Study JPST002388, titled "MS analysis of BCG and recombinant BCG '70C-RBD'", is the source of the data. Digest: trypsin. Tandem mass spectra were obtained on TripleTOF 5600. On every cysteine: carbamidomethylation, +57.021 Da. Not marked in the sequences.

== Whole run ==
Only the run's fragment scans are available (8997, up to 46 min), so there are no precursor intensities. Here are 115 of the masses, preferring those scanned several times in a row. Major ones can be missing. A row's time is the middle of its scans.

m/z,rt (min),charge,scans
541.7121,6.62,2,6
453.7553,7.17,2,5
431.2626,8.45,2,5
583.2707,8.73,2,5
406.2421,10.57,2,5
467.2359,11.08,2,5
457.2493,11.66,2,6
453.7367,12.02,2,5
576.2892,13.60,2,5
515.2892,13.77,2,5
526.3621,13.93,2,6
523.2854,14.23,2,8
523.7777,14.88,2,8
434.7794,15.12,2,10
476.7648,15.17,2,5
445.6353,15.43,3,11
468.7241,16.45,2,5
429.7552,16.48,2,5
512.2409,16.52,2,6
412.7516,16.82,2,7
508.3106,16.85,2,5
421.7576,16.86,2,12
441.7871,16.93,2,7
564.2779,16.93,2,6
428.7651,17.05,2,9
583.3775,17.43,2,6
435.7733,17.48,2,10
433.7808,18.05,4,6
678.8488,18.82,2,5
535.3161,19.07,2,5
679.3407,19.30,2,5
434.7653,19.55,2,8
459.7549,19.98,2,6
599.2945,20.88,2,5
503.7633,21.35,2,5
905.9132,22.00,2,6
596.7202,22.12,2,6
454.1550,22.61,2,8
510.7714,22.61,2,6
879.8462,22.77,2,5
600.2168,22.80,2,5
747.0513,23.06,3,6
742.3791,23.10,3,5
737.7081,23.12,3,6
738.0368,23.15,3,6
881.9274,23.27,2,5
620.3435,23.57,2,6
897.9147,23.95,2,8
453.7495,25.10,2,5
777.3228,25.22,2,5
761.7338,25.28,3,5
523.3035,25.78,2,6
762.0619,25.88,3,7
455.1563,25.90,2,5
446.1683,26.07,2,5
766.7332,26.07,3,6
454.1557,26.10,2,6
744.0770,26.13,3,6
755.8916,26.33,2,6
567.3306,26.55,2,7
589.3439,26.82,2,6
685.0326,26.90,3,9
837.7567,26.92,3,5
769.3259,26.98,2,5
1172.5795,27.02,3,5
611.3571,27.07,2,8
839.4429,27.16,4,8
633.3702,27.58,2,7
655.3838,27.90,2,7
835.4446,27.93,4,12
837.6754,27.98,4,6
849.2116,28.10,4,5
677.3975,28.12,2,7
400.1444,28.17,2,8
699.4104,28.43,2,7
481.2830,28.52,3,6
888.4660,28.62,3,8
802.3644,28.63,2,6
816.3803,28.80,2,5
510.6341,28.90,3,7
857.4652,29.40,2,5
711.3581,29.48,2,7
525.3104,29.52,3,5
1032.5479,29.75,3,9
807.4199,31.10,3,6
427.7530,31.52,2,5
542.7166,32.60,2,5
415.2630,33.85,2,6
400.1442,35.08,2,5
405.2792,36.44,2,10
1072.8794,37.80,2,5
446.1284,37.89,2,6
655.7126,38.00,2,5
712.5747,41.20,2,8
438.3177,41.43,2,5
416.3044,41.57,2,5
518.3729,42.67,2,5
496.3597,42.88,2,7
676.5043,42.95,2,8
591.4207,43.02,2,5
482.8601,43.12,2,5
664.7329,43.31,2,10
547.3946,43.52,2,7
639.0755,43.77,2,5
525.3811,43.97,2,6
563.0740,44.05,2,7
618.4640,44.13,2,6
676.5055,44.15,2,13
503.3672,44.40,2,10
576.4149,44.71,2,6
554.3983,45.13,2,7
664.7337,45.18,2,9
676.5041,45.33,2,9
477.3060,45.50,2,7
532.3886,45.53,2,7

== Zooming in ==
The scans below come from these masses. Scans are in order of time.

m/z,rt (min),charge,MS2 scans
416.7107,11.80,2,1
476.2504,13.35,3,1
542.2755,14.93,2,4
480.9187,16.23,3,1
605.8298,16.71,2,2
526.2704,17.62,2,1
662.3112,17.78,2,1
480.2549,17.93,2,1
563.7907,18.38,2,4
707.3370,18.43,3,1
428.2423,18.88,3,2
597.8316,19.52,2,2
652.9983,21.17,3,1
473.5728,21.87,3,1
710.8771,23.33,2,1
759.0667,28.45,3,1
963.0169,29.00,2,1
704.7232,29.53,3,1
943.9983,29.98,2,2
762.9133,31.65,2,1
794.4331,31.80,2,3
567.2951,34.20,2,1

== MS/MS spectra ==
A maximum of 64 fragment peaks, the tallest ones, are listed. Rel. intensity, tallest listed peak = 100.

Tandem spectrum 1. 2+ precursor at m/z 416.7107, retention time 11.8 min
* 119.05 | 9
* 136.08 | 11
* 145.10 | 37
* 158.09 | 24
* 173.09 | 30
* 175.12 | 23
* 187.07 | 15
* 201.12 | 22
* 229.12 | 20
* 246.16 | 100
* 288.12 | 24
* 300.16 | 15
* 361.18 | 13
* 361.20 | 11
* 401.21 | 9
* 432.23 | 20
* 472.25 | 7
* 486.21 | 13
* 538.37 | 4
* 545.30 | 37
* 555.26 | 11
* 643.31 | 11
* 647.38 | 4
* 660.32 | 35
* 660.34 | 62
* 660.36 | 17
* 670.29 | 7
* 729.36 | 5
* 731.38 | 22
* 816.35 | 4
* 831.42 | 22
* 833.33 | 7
Assignment: TADLADAR
How sure: 99%
What each peak is: a2 145.10, y1-NH3 158.09, b2 173.09, y1 175.12, internal AD 187.07, y2 246.16, b3 288.12, b4 401.21, y5 545.30, y6-NH3 643.31, y6 660.34, y7 731.38

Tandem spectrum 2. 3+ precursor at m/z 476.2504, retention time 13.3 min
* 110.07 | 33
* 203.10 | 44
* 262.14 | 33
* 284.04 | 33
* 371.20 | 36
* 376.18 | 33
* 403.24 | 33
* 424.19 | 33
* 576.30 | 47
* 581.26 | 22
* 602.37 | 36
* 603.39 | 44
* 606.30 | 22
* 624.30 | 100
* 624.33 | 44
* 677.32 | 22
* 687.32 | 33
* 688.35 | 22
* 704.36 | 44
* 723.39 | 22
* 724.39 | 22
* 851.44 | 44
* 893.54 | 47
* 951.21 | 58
Assignment: ASHASLGVQVTNDK
How sure: 90%
What each peak is: immonium H 110.07, y2 262.14, y3 376.18, y5 576.30, b7-H2O 606.30, b7 624.30, y6-NH3 687.32, y6 704.36, b8 723.39, b9 851.44

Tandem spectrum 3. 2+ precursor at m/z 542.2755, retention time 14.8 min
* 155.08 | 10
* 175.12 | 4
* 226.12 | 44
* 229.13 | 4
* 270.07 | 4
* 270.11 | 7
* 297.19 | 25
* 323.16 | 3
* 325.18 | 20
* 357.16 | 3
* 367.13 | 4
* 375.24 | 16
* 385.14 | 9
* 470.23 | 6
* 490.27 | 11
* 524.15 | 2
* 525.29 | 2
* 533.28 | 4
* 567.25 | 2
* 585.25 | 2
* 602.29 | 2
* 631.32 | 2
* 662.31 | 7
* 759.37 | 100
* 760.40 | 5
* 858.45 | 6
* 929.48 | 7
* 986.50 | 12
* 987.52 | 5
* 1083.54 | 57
Assignment: PGAVPGDDLSR
How sure: 99%
What each peak is: b2 155.08, y1 175.12, b3 226.12, internal PGD 270.11, a4 297.19, b4 325.18, y3 375.24, internal PGDD 385.14, y4 490.27, internal PGDDLS 585.25, y6 662.31, y7 759.37, y8 858.45, y9 929.48, y10 986.50

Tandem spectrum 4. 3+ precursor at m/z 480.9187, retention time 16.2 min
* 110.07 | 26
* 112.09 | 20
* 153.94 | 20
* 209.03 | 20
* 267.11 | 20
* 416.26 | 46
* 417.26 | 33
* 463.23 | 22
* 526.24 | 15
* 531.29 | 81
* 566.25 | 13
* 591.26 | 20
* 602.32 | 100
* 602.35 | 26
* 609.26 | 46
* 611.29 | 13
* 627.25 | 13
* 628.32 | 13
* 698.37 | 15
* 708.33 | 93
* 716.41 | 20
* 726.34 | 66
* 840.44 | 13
Assignment: SAEHTTVLADQLR
How sure: 90%
What each peak is: immonium H 110.07, y3 416.26, y4 531.29, y5 602.32, b6-H2O 609.26, b7-H2O 708.33, b7 726.34

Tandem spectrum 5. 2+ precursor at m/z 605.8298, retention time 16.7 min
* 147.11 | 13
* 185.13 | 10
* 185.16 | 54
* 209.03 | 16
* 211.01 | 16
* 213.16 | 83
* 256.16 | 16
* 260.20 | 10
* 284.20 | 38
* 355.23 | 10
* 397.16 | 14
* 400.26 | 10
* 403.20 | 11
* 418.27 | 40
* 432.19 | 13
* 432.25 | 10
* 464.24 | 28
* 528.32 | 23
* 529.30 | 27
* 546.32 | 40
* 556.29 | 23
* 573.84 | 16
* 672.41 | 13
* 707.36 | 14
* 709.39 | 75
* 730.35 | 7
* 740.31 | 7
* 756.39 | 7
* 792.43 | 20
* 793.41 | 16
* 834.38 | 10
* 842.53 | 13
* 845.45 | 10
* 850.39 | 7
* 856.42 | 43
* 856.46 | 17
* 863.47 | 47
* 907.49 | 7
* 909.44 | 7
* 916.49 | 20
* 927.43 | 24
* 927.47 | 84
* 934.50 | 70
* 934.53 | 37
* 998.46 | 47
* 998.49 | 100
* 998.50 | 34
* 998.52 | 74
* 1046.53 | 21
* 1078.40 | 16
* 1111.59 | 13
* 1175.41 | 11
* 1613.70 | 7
Assignment: VLAAM(+15.99)YQGTIK
How sure: 99%
What each peak is: y1 147.11, a2 185.16, b2 213.16, y2 260.20, b3 284.20, b4 355.23, y4-H2O 400.26, y4 418.27, y8++ 464.24, y5-H2O 528.32, y5-NH3 529.30, y5 546.32, y10++ 556.29, y6 709.39, y7-CH4SO 792.43, y7 856.42, y8-H2O 909.44, y8 927.47, y9-CH4SO 934.50, y9 998.50, b10-H2O 1046.53, y10 1111.59

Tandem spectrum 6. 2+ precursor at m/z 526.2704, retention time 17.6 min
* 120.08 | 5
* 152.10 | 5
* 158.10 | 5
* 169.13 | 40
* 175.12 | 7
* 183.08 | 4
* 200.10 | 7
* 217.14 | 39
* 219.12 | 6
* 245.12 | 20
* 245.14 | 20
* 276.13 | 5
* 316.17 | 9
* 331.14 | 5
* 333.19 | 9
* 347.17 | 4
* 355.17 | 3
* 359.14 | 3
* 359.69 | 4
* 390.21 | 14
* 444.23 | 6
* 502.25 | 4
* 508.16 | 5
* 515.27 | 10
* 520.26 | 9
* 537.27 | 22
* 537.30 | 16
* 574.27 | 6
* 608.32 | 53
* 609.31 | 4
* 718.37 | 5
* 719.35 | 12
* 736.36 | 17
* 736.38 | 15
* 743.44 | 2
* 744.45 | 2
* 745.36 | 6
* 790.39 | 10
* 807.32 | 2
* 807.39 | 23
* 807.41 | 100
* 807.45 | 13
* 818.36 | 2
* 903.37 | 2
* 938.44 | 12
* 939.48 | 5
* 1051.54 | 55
Assignment: LMAQAFGASR
How sure: 99%
What each peak is: immonium F 120.08, y1 175.12, internal AQ 200.10, a2 217.14, internal AF 219.12, y2-NH3 245.12, b2 245.14, internal AFG 276.13, b3 316.17, internal MAQ 331.14, y3 333.19, internal QAF 347.17, y7-H2O++ 359.69, y4 390.21, b4 444.23, b5 515.27, y5-NH3 520.26, y5 537.27, y6 608.32, y7-H2O 718.37, b7 719.35, y7 736.38, b8 790.39, y8 807.41, y9 938.44, p 1051.54

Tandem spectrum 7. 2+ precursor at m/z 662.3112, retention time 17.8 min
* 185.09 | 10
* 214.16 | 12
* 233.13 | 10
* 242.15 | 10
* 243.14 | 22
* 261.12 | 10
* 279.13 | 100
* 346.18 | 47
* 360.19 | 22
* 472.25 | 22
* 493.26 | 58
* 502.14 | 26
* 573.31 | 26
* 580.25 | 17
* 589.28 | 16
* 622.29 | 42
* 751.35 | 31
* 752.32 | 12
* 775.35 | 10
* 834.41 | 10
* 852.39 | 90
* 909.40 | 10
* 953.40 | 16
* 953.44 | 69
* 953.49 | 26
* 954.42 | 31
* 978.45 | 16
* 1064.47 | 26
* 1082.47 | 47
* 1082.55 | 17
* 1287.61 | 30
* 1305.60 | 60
Assignment: GALETTEEFGNR
How sure: 99%
What each peak is: a3 214.16, b3 242.15, y3 346.18, b5 472.25, y4 493.26, y10-H2O++ 589.28, y5 622.29, y6 751.35, y7 852.39, y8 953.44, b9 978.45, y9-H2O 1064.47, y9 1082.47

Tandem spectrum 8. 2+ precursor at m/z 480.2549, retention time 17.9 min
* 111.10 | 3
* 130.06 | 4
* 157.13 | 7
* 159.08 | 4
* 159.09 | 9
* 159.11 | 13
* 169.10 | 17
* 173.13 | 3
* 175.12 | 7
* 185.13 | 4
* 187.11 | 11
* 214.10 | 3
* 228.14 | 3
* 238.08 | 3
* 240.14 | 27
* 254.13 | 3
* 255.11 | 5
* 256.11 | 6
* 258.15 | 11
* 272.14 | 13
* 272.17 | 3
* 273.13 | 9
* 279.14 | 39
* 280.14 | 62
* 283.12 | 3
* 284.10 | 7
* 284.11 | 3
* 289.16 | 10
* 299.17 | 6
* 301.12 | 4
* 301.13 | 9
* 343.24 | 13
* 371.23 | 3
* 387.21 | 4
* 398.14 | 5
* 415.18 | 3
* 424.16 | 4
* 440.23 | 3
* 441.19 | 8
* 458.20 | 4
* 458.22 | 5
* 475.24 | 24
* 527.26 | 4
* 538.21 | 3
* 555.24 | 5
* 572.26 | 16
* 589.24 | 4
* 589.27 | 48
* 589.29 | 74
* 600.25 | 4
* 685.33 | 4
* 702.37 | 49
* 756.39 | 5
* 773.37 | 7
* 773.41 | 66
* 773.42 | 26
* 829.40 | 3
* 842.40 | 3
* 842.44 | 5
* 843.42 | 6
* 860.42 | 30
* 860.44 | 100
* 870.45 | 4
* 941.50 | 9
Assignment: VSAINWNR
How sure: 99%
What each peak is: internal AI-CO 157.13, internal SA 159.08, immonium W 159.09, a2 159.11, b2-H2O 169.10, y1 175.12, internal AI 185.13, b2 187.11, internal IN 228.14, b3-H2O 240.14, b3 258.15, y2-NH3 272.14, internal NW-CO 273.13, y2 289.16, internal AIN 299.17, internal NW 301.13, a4 343.24, b4 371.23, y6++ 387.21, y3-NH3 458.22, y3 475.24, y4-NH3 572.26, y4 589.29, y5 702.37, y6-NH3 756.39, y6 773.41, y7-H2O 842.44, y7-NH3 843.42, y7 860.44

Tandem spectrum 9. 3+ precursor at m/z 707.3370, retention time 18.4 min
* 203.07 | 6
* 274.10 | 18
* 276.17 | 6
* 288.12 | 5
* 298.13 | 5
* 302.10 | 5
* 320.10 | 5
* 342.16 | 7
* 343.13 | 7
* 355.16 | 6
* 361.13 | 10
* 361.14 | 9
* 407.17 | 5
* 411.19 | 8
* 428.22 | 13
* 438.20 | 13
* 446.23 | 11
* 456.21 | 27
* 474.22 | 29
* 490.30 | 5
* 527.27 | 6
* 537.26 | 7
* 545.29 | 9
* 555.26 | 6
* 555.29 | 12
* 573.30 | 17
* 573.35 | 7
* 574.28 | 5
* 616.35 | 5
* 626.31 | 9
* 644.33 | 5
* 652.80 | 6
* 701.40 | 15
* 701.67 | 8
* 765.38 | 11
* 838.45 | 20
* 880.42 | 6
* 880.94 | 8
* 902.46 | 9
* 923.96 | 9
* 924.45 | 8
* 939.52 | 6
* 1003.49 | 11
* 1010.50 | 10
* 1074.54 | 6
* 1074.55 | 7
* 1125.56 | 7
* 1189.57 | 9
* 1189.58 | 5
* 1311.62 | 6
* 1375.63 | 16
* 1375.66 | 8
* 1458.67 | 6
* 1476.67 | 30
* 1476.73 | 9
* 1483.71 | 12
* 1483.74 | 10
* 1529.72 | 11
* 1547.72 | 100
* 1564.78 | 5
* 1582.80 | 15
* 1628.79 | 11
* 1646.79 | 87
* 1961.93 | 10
Assignment: TGDSLVATADDATHQM(+15.99)TITR
How sure: 99%
What each peak is: internal DS 203.07, b3 274.10, y2 276.17, internal TAD 288.12, internal ADD 302.10, b4-H2O 343.13, b4 361.14, a5 446.23, b5-H2O 456.21, b5 474.22, y4 490.30, b6 573.30, b7-H2O 626.31, b7 644.33, y11++ 652.80, y6-CH4SO 701.40, p-NH3+++ 701.67, y6 765.38, y7-CH4SO 838.45, y16++ 880.42, y7 902.46, y17++ 923.96, y8 1003.49, y9 1074.54, y10 1189.57, y12 1375.63, y13-H2O 1458.67, y13 1476.67, y14-H2O 1529.72, y14 1547.72, y15-H2O 1628.79, y15 1646.79, y18 1961.93

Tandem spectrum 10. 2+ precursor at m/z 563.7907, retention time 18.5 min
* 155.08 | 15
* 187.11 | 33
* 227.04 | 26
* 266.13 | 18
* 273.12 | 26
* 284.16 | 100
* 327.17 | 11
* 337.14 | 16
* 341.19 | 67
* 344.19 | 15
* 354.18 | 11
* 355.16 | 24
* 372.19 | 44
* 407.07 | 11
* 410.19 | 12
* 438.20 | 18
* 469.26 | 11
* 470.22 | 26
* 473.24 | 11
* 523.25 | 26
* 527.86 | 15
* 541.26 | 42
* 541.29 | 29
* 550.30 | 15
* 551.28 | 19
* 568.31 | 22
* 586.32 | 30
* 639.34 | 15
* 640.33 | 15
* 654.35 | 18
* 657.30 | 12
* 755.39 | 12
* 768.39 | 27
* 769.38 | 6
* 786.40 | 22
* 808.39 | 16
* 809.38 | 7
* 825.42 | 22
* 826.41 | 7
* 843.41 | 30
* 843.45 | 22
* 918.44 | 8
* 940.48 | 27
Assignment: TGNVTLAEGPPA
How sure: 99%
What each peak is: y2 187.11, b3 273.12, y3 284.16, y4 341.19, a4 344.19, b4-H2O 354.18, b4-NH3 355.16, b4 372.19, y5 470.22, b5 473.24, y6-H2O 523.25, y6 541.26, b6-H2O 568.31, b6 586.32, b7-H2O 639.34, b7-NH3 640.33, y7 654.35, y8 755.39, b8-H2O 768.39, b8-NH3 769.38, b8 786.40, b9-H2O 825.42, b9-NH3 826.41, b9 843.41, b10 940.48

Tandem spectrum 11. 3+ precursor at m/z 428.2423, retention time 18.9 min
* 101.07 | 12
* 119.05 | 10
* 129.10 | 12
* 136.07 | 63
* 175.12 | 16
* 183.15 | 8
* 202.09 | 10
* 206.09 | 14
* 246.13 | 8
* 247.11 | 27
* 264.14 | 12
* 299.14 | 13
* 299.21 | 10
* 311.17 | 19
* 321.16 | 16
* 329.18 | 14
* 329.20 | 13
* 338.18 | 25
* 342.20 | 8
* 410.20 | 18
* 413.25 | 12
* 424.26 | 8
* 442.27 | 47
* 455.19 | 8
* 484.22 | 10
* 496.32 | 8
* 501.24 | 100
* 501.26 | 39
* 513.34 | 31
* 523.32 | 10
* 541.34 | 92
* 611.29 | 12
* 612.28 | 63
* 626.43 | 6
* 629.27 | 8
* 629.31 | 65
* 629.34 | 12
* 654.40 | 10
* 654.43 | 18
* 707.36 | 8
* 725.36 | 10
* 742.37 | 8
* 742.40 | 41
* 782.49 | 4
Assignment: KAEIVLQYYR
How sure: 99%
What each peak is: immonium Q 101.07, immonium Y 136.07, y1 175.12, b3-H2O 311.17, y2-NH3 321.16, b3 329.18, y2 338.18, internal EIV 342.20, b4-H2O 424.26, b4 442.27, internal QYY 455.19, y3-NH3 484.22, y3 501.24, a5 513.34, b5-H2O 523.32, b5 541.34, y4-NH3 612.28, y4 629.31, y5-NH3 725.36, y5 742.40, b7 782.49

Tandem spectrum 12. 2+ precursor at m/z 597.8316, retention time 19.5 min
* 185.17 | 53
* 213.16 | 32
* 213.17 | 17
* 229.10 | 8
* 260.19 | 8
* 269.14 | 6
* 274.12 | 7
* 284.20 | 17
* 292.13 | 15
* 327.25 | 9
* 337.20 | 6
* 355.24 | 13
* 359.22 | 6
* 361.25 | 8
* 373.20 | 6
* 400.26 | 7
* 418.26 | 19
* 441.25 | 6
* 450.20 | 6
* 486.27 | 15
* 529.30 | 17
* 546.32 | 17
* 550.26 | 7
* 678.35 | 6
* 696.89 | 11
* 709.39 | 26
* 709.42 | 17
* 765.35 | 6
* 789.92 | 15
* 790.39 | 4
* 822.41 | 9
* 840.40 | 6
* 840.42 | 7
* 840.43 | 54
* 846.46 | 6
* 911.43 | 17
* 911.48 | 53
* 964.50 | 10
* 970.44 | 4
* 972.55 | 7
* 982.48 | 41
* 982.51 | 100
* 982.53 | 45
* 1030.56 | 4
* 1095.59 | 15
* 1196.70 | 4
Against scan 5, the neutral mass is about 16.00 Da lighter. The peaks in common include that scan's b2, b3, b4, y2, y4, y5 and y6. Moved by the same mass: that scan's y7 to 840.43, y8 to 911.48, y9 to 982.51, y10 to 1095.59.
Assignment: VLAAMYQGTIK
How sure: 99%
What each peak is: a2 185.17, b2 213.16, y2 260.19, b3 284.20, internal YQ 292.13, b4 355.24, y3 361.25, y4-H2O 400.26, y4 418.26, internal YQGT 450.20, b5 486.27, y5-NH3 529.30, y5 546.32, y6 709.39, y7-H2O 822.41, y7 840.43, y8 911.48, y9-H2O 964.50, y9 982.51, b10-H2O 1030.56, y10 1095.59

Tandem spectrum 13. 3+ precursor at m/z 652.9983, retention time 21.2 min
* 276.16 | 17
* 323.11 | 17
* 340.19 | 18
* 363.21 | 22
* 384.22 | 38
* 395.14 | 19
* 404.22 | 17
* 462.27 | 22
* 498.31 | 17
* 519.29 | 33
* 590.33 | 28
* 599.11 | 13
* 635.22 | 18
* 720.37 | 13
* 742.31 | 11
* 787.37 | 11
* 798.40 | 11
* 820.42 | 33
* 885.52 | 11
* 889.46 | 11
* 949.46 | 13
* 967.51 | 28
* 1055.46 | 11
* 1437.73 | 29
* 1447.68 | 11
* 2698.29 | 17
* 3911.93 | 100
Assignment: AAVAALSSM(+15.99)ATFTEAGVSTR
How sure: 90%
What each peak is: b5 384.22, y4 462.27, y5 519.29, y6 590.33, y15++ 787.37, y8 820.42, b10 889.46, y9-H2O 949.46

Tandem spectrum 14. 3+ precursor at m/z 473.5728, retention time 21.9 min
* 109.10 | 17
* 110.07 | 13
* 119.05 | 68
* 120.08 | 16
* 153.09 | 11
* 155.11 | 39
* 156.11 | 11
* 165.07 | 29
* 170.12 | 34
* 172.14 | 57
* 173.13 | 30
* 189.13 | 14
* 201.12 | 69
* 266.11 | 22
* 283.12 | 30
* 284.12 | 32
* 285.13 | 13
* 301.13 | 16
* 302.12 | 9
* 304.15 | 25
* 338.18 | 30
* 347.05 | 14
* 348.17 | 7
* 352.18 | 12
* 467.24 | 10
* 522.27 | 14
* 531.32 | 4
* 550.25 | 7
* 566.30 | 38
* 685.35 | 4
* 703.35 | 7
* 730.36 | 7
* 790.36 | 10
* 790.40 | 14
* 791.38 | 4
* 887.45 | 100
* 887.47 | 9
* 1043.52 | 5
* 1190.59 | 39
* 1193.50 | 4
Assignment: DIFGVPSHVEYR
How sure: 99%
What each peak is: immonium H 110.07, immonium F 120.08, a2 201.12, y2 338.18, y5++ 352.18, y9++ 522.27, y4 566.30, y5-H2O 685.35, y5 703.35, y7 887.45, y9 1043.52, y10 1190.59

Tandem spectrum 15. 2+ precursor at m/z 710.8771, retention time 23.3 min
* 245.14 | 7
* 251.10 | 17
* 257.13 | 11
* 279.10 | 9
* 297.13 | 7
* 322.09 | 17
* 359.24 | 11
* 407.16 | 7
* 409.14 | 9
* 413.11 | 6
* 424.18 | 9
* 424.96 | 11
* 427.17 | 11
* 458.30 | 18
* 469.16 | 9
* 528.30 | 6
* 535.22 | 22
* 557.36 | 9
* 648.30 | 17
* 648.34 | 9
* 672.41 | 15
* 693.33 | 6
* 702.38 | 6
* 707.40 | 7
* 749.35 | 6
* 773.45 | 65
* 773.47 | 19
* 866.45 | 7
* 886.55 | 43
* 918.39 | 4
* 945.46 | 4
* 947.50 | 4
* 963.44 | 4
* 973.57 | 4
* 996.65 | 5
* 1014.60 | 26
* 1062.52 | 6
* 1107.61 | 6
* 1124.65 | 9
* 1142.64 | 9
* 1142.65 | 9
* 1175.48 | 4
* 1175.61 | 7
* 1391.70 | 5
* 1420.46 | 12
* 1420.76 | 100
Assignment: DYQQITDVVIAR
How sure: 99%
What each peak is: a2 251.10, b2 279.10, y3 359.24, b3 407.16, y4 458.30, b4 535.22, b5 648.30, y6 672.41, b6 749.35, y7 773.45, b8 963.44, y9 1014.60, b9 1062.52, y10-H2O 1124.65, y10 1142.65, b10 1175.61

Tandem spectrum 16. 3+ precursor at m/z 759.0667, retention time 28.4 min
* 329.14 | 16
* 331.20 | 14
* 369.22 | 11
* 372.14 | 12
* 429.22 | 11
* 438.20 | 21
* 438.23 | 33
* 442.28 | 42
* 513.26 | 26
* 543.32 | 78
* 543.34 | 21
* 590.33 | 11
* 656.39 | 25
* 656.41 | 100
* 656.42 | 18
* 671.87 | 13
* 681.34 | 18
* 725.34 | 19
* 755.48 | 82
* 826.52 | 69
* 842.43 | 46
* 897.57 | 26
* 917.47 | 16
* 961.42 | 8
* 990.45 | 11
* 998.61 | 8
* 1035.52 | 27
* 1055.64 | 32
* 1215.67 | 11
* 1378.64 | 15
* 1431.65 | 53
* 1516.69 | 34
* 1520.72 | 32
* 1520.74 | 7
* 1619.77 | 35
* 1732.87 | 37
Assignment: AAAGEITEVFACGTAAVITPVAR
How sure: 99%
What each peak is: internal TPVA 369.22, y4 442.28, b6 513.26, y5 543.32, y6 656.41, b8-H2O 725.34, y7 755.48, y8 826.52, b9 842.43, y9 897.57, y10 998.61, y11 1055.64, y12 1215.67, b14 1378.64, b15-H2O 1431.65, b16 1520.72, b17 1619.77, b18 1732.87

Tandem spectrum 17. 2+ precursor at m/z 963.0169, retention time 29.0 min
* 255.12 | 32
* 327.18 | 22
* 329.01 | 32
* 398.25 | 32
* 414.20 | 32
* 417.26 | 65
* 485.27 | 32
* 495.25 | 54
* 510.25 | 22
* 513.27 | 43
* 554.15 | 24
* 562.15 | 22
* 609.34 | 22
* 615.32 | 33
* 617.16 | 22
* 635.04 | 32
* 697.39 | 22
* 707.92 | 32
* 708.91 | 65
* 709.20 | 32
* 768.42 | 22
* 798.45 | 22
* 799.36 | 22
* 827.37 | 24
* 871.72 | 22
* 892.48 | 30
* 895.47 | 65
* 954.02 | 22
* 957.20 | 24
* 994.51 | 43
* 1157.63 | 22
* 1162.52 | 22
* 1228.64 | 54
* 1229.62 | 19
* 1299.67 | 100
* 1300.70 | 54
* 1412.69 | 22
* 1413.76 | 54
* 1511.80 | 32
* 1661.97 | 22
Assignment: DVGAAVLAAYVYSLDNKR
How sure: 90%
What each peak is: b5 414.20, y3 417.26, a6 485.27, b6-H2O 495.25, b6 513.27, b8 697.39, b9 768.42, y7 895.47, p-H2O++ 954.02, y10 1228.64, y11 1299.67, y13 1511.80

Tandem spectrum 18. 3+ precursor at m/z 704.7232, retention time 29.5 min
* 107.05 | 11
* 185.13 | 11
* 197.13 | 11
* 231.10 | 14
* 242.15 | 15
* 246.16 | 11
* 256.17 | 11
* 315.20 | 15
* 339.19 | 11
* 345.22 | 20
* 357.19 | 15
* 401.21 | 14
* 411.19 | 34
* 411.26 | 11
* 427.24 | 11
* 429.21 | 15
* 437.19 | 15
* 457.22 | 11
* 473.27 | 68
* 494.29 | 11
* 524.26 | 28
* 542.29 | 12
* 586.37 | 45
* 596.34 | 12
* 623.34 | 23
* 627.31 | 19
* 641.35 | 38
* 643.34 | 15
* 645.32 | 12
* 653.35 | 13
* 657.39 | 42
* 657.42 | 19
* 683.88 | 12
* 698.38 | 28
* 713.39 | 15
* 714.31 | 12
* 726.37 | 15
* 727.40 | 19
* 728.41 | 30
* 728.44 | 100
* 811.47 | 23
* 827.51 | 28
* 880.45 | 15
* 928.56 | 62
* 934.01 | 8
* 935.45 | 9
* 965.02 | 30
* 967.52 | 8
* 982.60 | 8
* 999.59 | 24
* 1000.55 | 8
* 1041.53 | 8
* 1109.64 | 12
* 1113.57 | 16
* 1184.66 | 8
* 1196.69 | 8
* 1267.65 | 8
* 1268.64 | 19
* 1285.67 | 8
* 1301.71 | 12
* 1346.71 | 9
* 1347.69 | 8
Assignment: EEGLLVGISSGAATVAALQVAR
How sure: 99%
What each peak is: a2 231.10, internal LQ 242.15, y2 246.16, y3 345.22, b4-H2O 411.19, b5-H2O 524.26, b5 542.29, y5 586.37, b6-H2O 623.34, b6 641.35, y6 657.39, b7 698.38, y16-H2O++ 727.40, y7 728.44, b8 811.47, y8 827.51, y9 928.56, b10-H2O 967.52, y10 999.59, y12-H2O 1109.64, b12 1113.57, y13-H2O 1196.69, b14-H2O 1267.65, b14 1285.67, y14 1301.71

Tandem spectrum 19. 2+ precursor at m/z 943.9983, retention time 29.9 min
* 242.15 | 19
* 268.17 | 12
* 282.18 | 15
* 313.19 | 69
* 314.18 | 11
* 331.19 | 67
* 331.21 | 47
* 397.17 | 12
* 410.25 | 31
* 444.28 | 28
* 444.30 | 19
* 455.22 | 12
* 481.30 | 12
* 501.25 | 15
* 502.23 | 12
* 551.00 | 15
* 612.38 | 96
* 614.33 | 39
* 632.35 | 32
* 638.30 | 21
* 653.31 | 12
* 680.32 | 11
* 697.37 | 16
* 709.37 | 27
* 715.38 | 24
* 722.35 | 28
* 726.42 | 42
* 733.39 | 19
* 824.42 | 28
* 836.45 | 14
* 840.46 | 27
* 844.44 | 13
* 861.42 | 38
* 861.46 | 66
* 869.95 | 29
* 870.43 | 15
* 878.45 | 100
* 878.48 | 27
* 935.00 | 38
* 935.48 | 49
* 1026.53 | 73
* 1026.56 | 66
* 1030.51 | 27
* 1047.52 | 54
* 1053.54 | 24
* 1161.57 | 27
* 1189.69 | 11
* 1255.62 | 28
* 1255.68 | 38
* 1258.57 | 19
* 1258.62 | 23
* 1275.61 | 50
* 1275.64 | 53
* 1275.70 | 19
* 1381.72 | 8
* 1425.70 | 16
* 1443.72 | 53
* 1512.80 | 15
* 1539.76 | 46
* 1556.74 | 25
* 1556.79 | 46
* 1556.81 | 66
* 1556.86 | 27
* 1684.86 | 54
Assignment: IFNGSITQWNNPAIQAL
How sure: 99%
What each peak is: internal PAI 282.18, y3-H2O 313.19, y3-NH3 314.18, y3 331.19, y4 444.28, b5-H2O 501.25, b5-NH3 502.23, y6 612.38, b6-H2O 614.33, b6 632.35, b7-H2O 715.38, y7 726.42, b7 733.39, y8 840.46, b8-NH3 844.44, b8 861.46, p-H2O++ 935.00, p-NH3++ 935.48, y9 1026.53, b9-NH3 1030.51, b9 1047.52, b10 1161.57, y11 1255.62, b11-NH3 1258.57, b11 1275.61, b13-H2O 1425.70, b13 1443.72, y14 1512.80, b14-NH3 1539.76, b14 1556.79, b15 1684.86

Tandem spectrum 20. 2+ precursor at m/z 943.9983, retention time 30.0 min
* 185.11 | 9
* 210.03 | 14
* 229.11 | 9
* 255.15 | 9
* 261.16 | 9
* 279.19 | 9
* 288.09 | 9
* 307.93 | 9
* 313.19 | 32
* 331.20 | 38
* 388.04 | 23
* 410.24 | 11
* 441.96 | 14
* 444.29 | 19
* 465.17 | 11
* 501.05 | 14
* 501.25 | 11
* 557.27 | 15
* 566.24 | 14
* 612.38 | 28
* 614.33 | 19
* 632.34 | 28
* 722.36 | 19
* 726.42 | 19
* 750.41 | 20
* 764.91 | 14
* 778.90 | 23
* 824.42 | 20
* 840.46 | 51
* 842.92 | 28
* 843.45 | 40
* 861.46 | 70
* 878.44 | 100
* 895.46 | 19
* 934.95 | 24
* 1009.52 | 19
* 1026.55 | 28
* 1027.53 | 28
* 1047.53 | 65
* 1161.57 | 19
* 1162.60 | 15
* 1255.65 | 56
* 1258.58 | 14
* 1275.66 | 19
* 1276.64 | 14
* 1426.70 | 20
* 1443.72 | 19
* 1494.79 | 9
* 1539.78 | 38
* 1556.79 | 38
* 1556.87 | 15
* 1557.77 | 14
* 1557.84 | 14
The same precursor as scan 19 and at about the same time. Shared peaks include scan 19's b10, b13, b14, y3, y4, y6, y7 and y8.
Assignment: IFNGSITQWNNPAIQAL
How sure: 99%
What each peak is: b2 261.16, y3-H2O 313.19, y3 331.20, y4 444.29, b5-H2O 501.25, y6 612.38, b6-H2O 614.33, b6 632.34, y7 726.42, y8 840.46, b8-H2O 843.45, b8 861.46, y9-NH3 1009.52, y9 1026.55, b9 1047.53, b10 1161.57, y11 1255.65, b11-NH3 1258.58, b13-NH3 1426.70, b13 1443.72, y14-H2O 1494.79, b14-NH3 1539.78, b14 1556.79

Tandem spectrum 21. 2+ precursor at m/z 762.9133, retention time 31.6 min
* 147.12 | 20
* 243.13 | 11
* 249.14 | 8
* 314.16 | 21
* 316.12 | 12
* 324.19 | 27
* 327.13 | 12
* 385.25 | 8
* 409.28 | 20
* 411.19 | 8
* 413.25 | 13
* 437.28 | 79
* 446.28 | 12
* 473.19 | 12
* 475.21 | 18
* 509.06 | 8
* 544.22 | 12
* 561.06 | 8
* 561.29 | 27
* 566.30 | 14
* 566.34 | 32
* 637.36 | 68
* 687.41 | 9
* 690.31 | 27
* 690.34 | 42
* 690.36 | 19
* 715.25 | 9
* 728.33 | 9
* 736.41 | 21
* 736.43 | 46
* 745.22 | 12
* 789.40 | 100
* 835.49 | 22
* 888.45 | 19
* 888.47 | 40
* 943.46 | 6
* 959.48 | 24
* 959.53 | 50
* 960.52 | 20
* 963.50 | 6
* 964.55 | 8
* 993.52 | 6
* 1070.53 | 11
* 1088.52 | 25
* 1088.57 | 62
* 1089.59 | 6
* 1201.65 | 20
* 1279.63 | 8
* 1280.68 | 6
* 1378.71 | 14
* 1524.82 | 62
Assignment: (-17.03)-QLVIEAVVEDEAVK
How sure: 99%
What each peak is: y1 147.12, internal IE 243.13, internal DEA 316.12, b3 324.19, a4 409.28, b4 437.28, y5 561.29, b6 637.36, y6 690.34, b7 736.43, y7 789.40, b8 835.49, y8 888.47, b9 964.55, y10-H2O 1070.53, y10 1088.57, y11 1201.65, b12 1279.63, b13 1378.71, p 1524.82

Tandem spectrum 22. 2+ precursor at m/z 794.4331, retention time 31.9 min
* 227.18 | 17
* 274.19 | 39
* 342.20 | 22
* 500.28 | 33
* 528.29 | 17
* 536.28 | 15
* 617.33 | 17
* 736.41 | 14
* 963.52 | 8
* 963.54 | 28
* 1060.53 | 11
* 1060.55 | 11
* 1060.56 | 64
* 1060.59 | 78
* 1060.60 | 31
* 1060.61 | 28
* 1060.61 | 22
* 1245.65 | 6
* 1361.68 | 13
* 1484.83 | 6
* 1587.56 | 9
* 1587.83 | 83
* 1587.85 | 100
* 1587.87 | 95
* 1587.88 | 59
Assignment: LLDWPGGLTVFDVR
How sure: 99%
What each peak is: b2 227.18, y2 274.19, b3 342.20, b4 528.29, y4 536.28, y6 736.41, y9 963.52, y10 1060.59, y12 1361.68, p 1587.87

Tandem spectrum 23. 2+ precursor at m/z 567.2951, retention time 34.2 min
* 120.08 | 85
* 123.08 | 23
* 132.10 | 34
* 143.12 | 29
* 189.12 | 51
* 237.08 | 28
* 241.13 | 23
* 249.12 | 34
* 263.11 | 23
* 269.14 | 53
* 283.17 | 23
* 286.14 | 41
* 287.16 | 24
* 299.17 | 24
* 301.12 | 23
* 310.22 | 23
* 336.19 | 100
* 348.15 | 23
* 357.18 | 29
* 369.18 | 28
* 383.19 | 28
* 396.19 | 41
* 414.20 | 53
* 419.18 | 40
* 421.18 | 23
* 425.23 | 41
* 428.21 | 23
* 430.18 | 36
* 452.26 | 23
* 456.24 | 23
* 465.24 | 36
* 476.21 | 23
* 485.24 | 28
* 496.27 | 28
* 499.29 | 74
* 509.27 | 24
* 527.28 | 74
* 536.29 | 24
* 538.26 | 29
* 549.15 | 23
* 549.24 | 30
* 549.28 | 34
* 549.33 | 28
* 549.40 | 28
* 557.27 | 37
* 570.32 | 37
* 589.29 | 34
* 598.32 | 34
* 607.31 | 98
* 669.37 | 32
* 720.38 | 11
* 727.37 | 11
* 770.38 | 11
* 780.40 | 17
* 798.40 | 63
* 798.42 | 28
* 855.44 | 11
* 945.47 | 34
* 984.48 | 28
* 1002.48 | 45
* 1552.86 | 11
Assignment: AGIDGIAAEFGL
How sure: 99%
What each peak is: immonium F 120.08, y1 132.10, y2 189.12, internal GID 286.14, y3 336.19, b4 357.18, b5-H2O 396.19, b5 414.20, y4 465.24, a6 499.29, b6-H2O 509.27, b6 527.28, a7 570.32, y6-H2O 589.29, b7 598.32, y6 607.31, b8 669.37, y7 720.38, b9-H2O 780.40, b9 798.40, b10 945.47, b11-H2O 984.48, b11 1002.48

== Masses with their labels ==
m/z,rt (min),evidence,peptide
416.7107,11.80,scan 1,TADLADAR
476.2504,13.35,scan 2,ASHASLGVQVTNDK
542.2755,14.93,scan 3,PGAVPGDDLSR
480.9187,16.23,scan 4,SAEHTTVLADQLR
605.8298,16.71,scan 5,VLAAM(+15.99)YQGTIK
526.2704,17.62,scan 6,LMAQAFGASR
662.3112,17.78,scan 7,GALETTEEFGNR
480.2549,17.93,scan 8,VSAINWNR
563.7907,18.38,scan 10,TGNVTLAEGPPA
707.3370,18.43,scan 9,TGDSLVATADDATHQM(+15.99)TITR
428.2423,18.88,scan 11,KAEIVLQYYR
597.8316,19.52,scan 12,VLAAMYQGTIK
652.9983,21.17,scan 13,AAVAALSSM(+15.99)ATFTEAGVSTR
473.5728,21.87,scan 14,DIFGVPSHVEYR
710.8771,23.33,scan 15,DYQQITDVVIAR
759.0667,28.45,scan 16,AAAGEITEVFACGTAAVITPVAR
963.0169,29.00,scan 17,DVGAAVLAAYVYSLDNKR
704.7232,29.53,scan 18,EEGLLVGISSGAATVAALQVAR
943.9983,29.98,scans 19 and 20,IFNGSITQWNNPAIQAL
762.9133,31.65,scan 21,(-17.03)-QLVIEAVVEDEAVK
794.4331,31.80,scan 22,LLDWPGGLTVFDVR
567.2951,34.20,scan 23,AGIDGIAAEFGL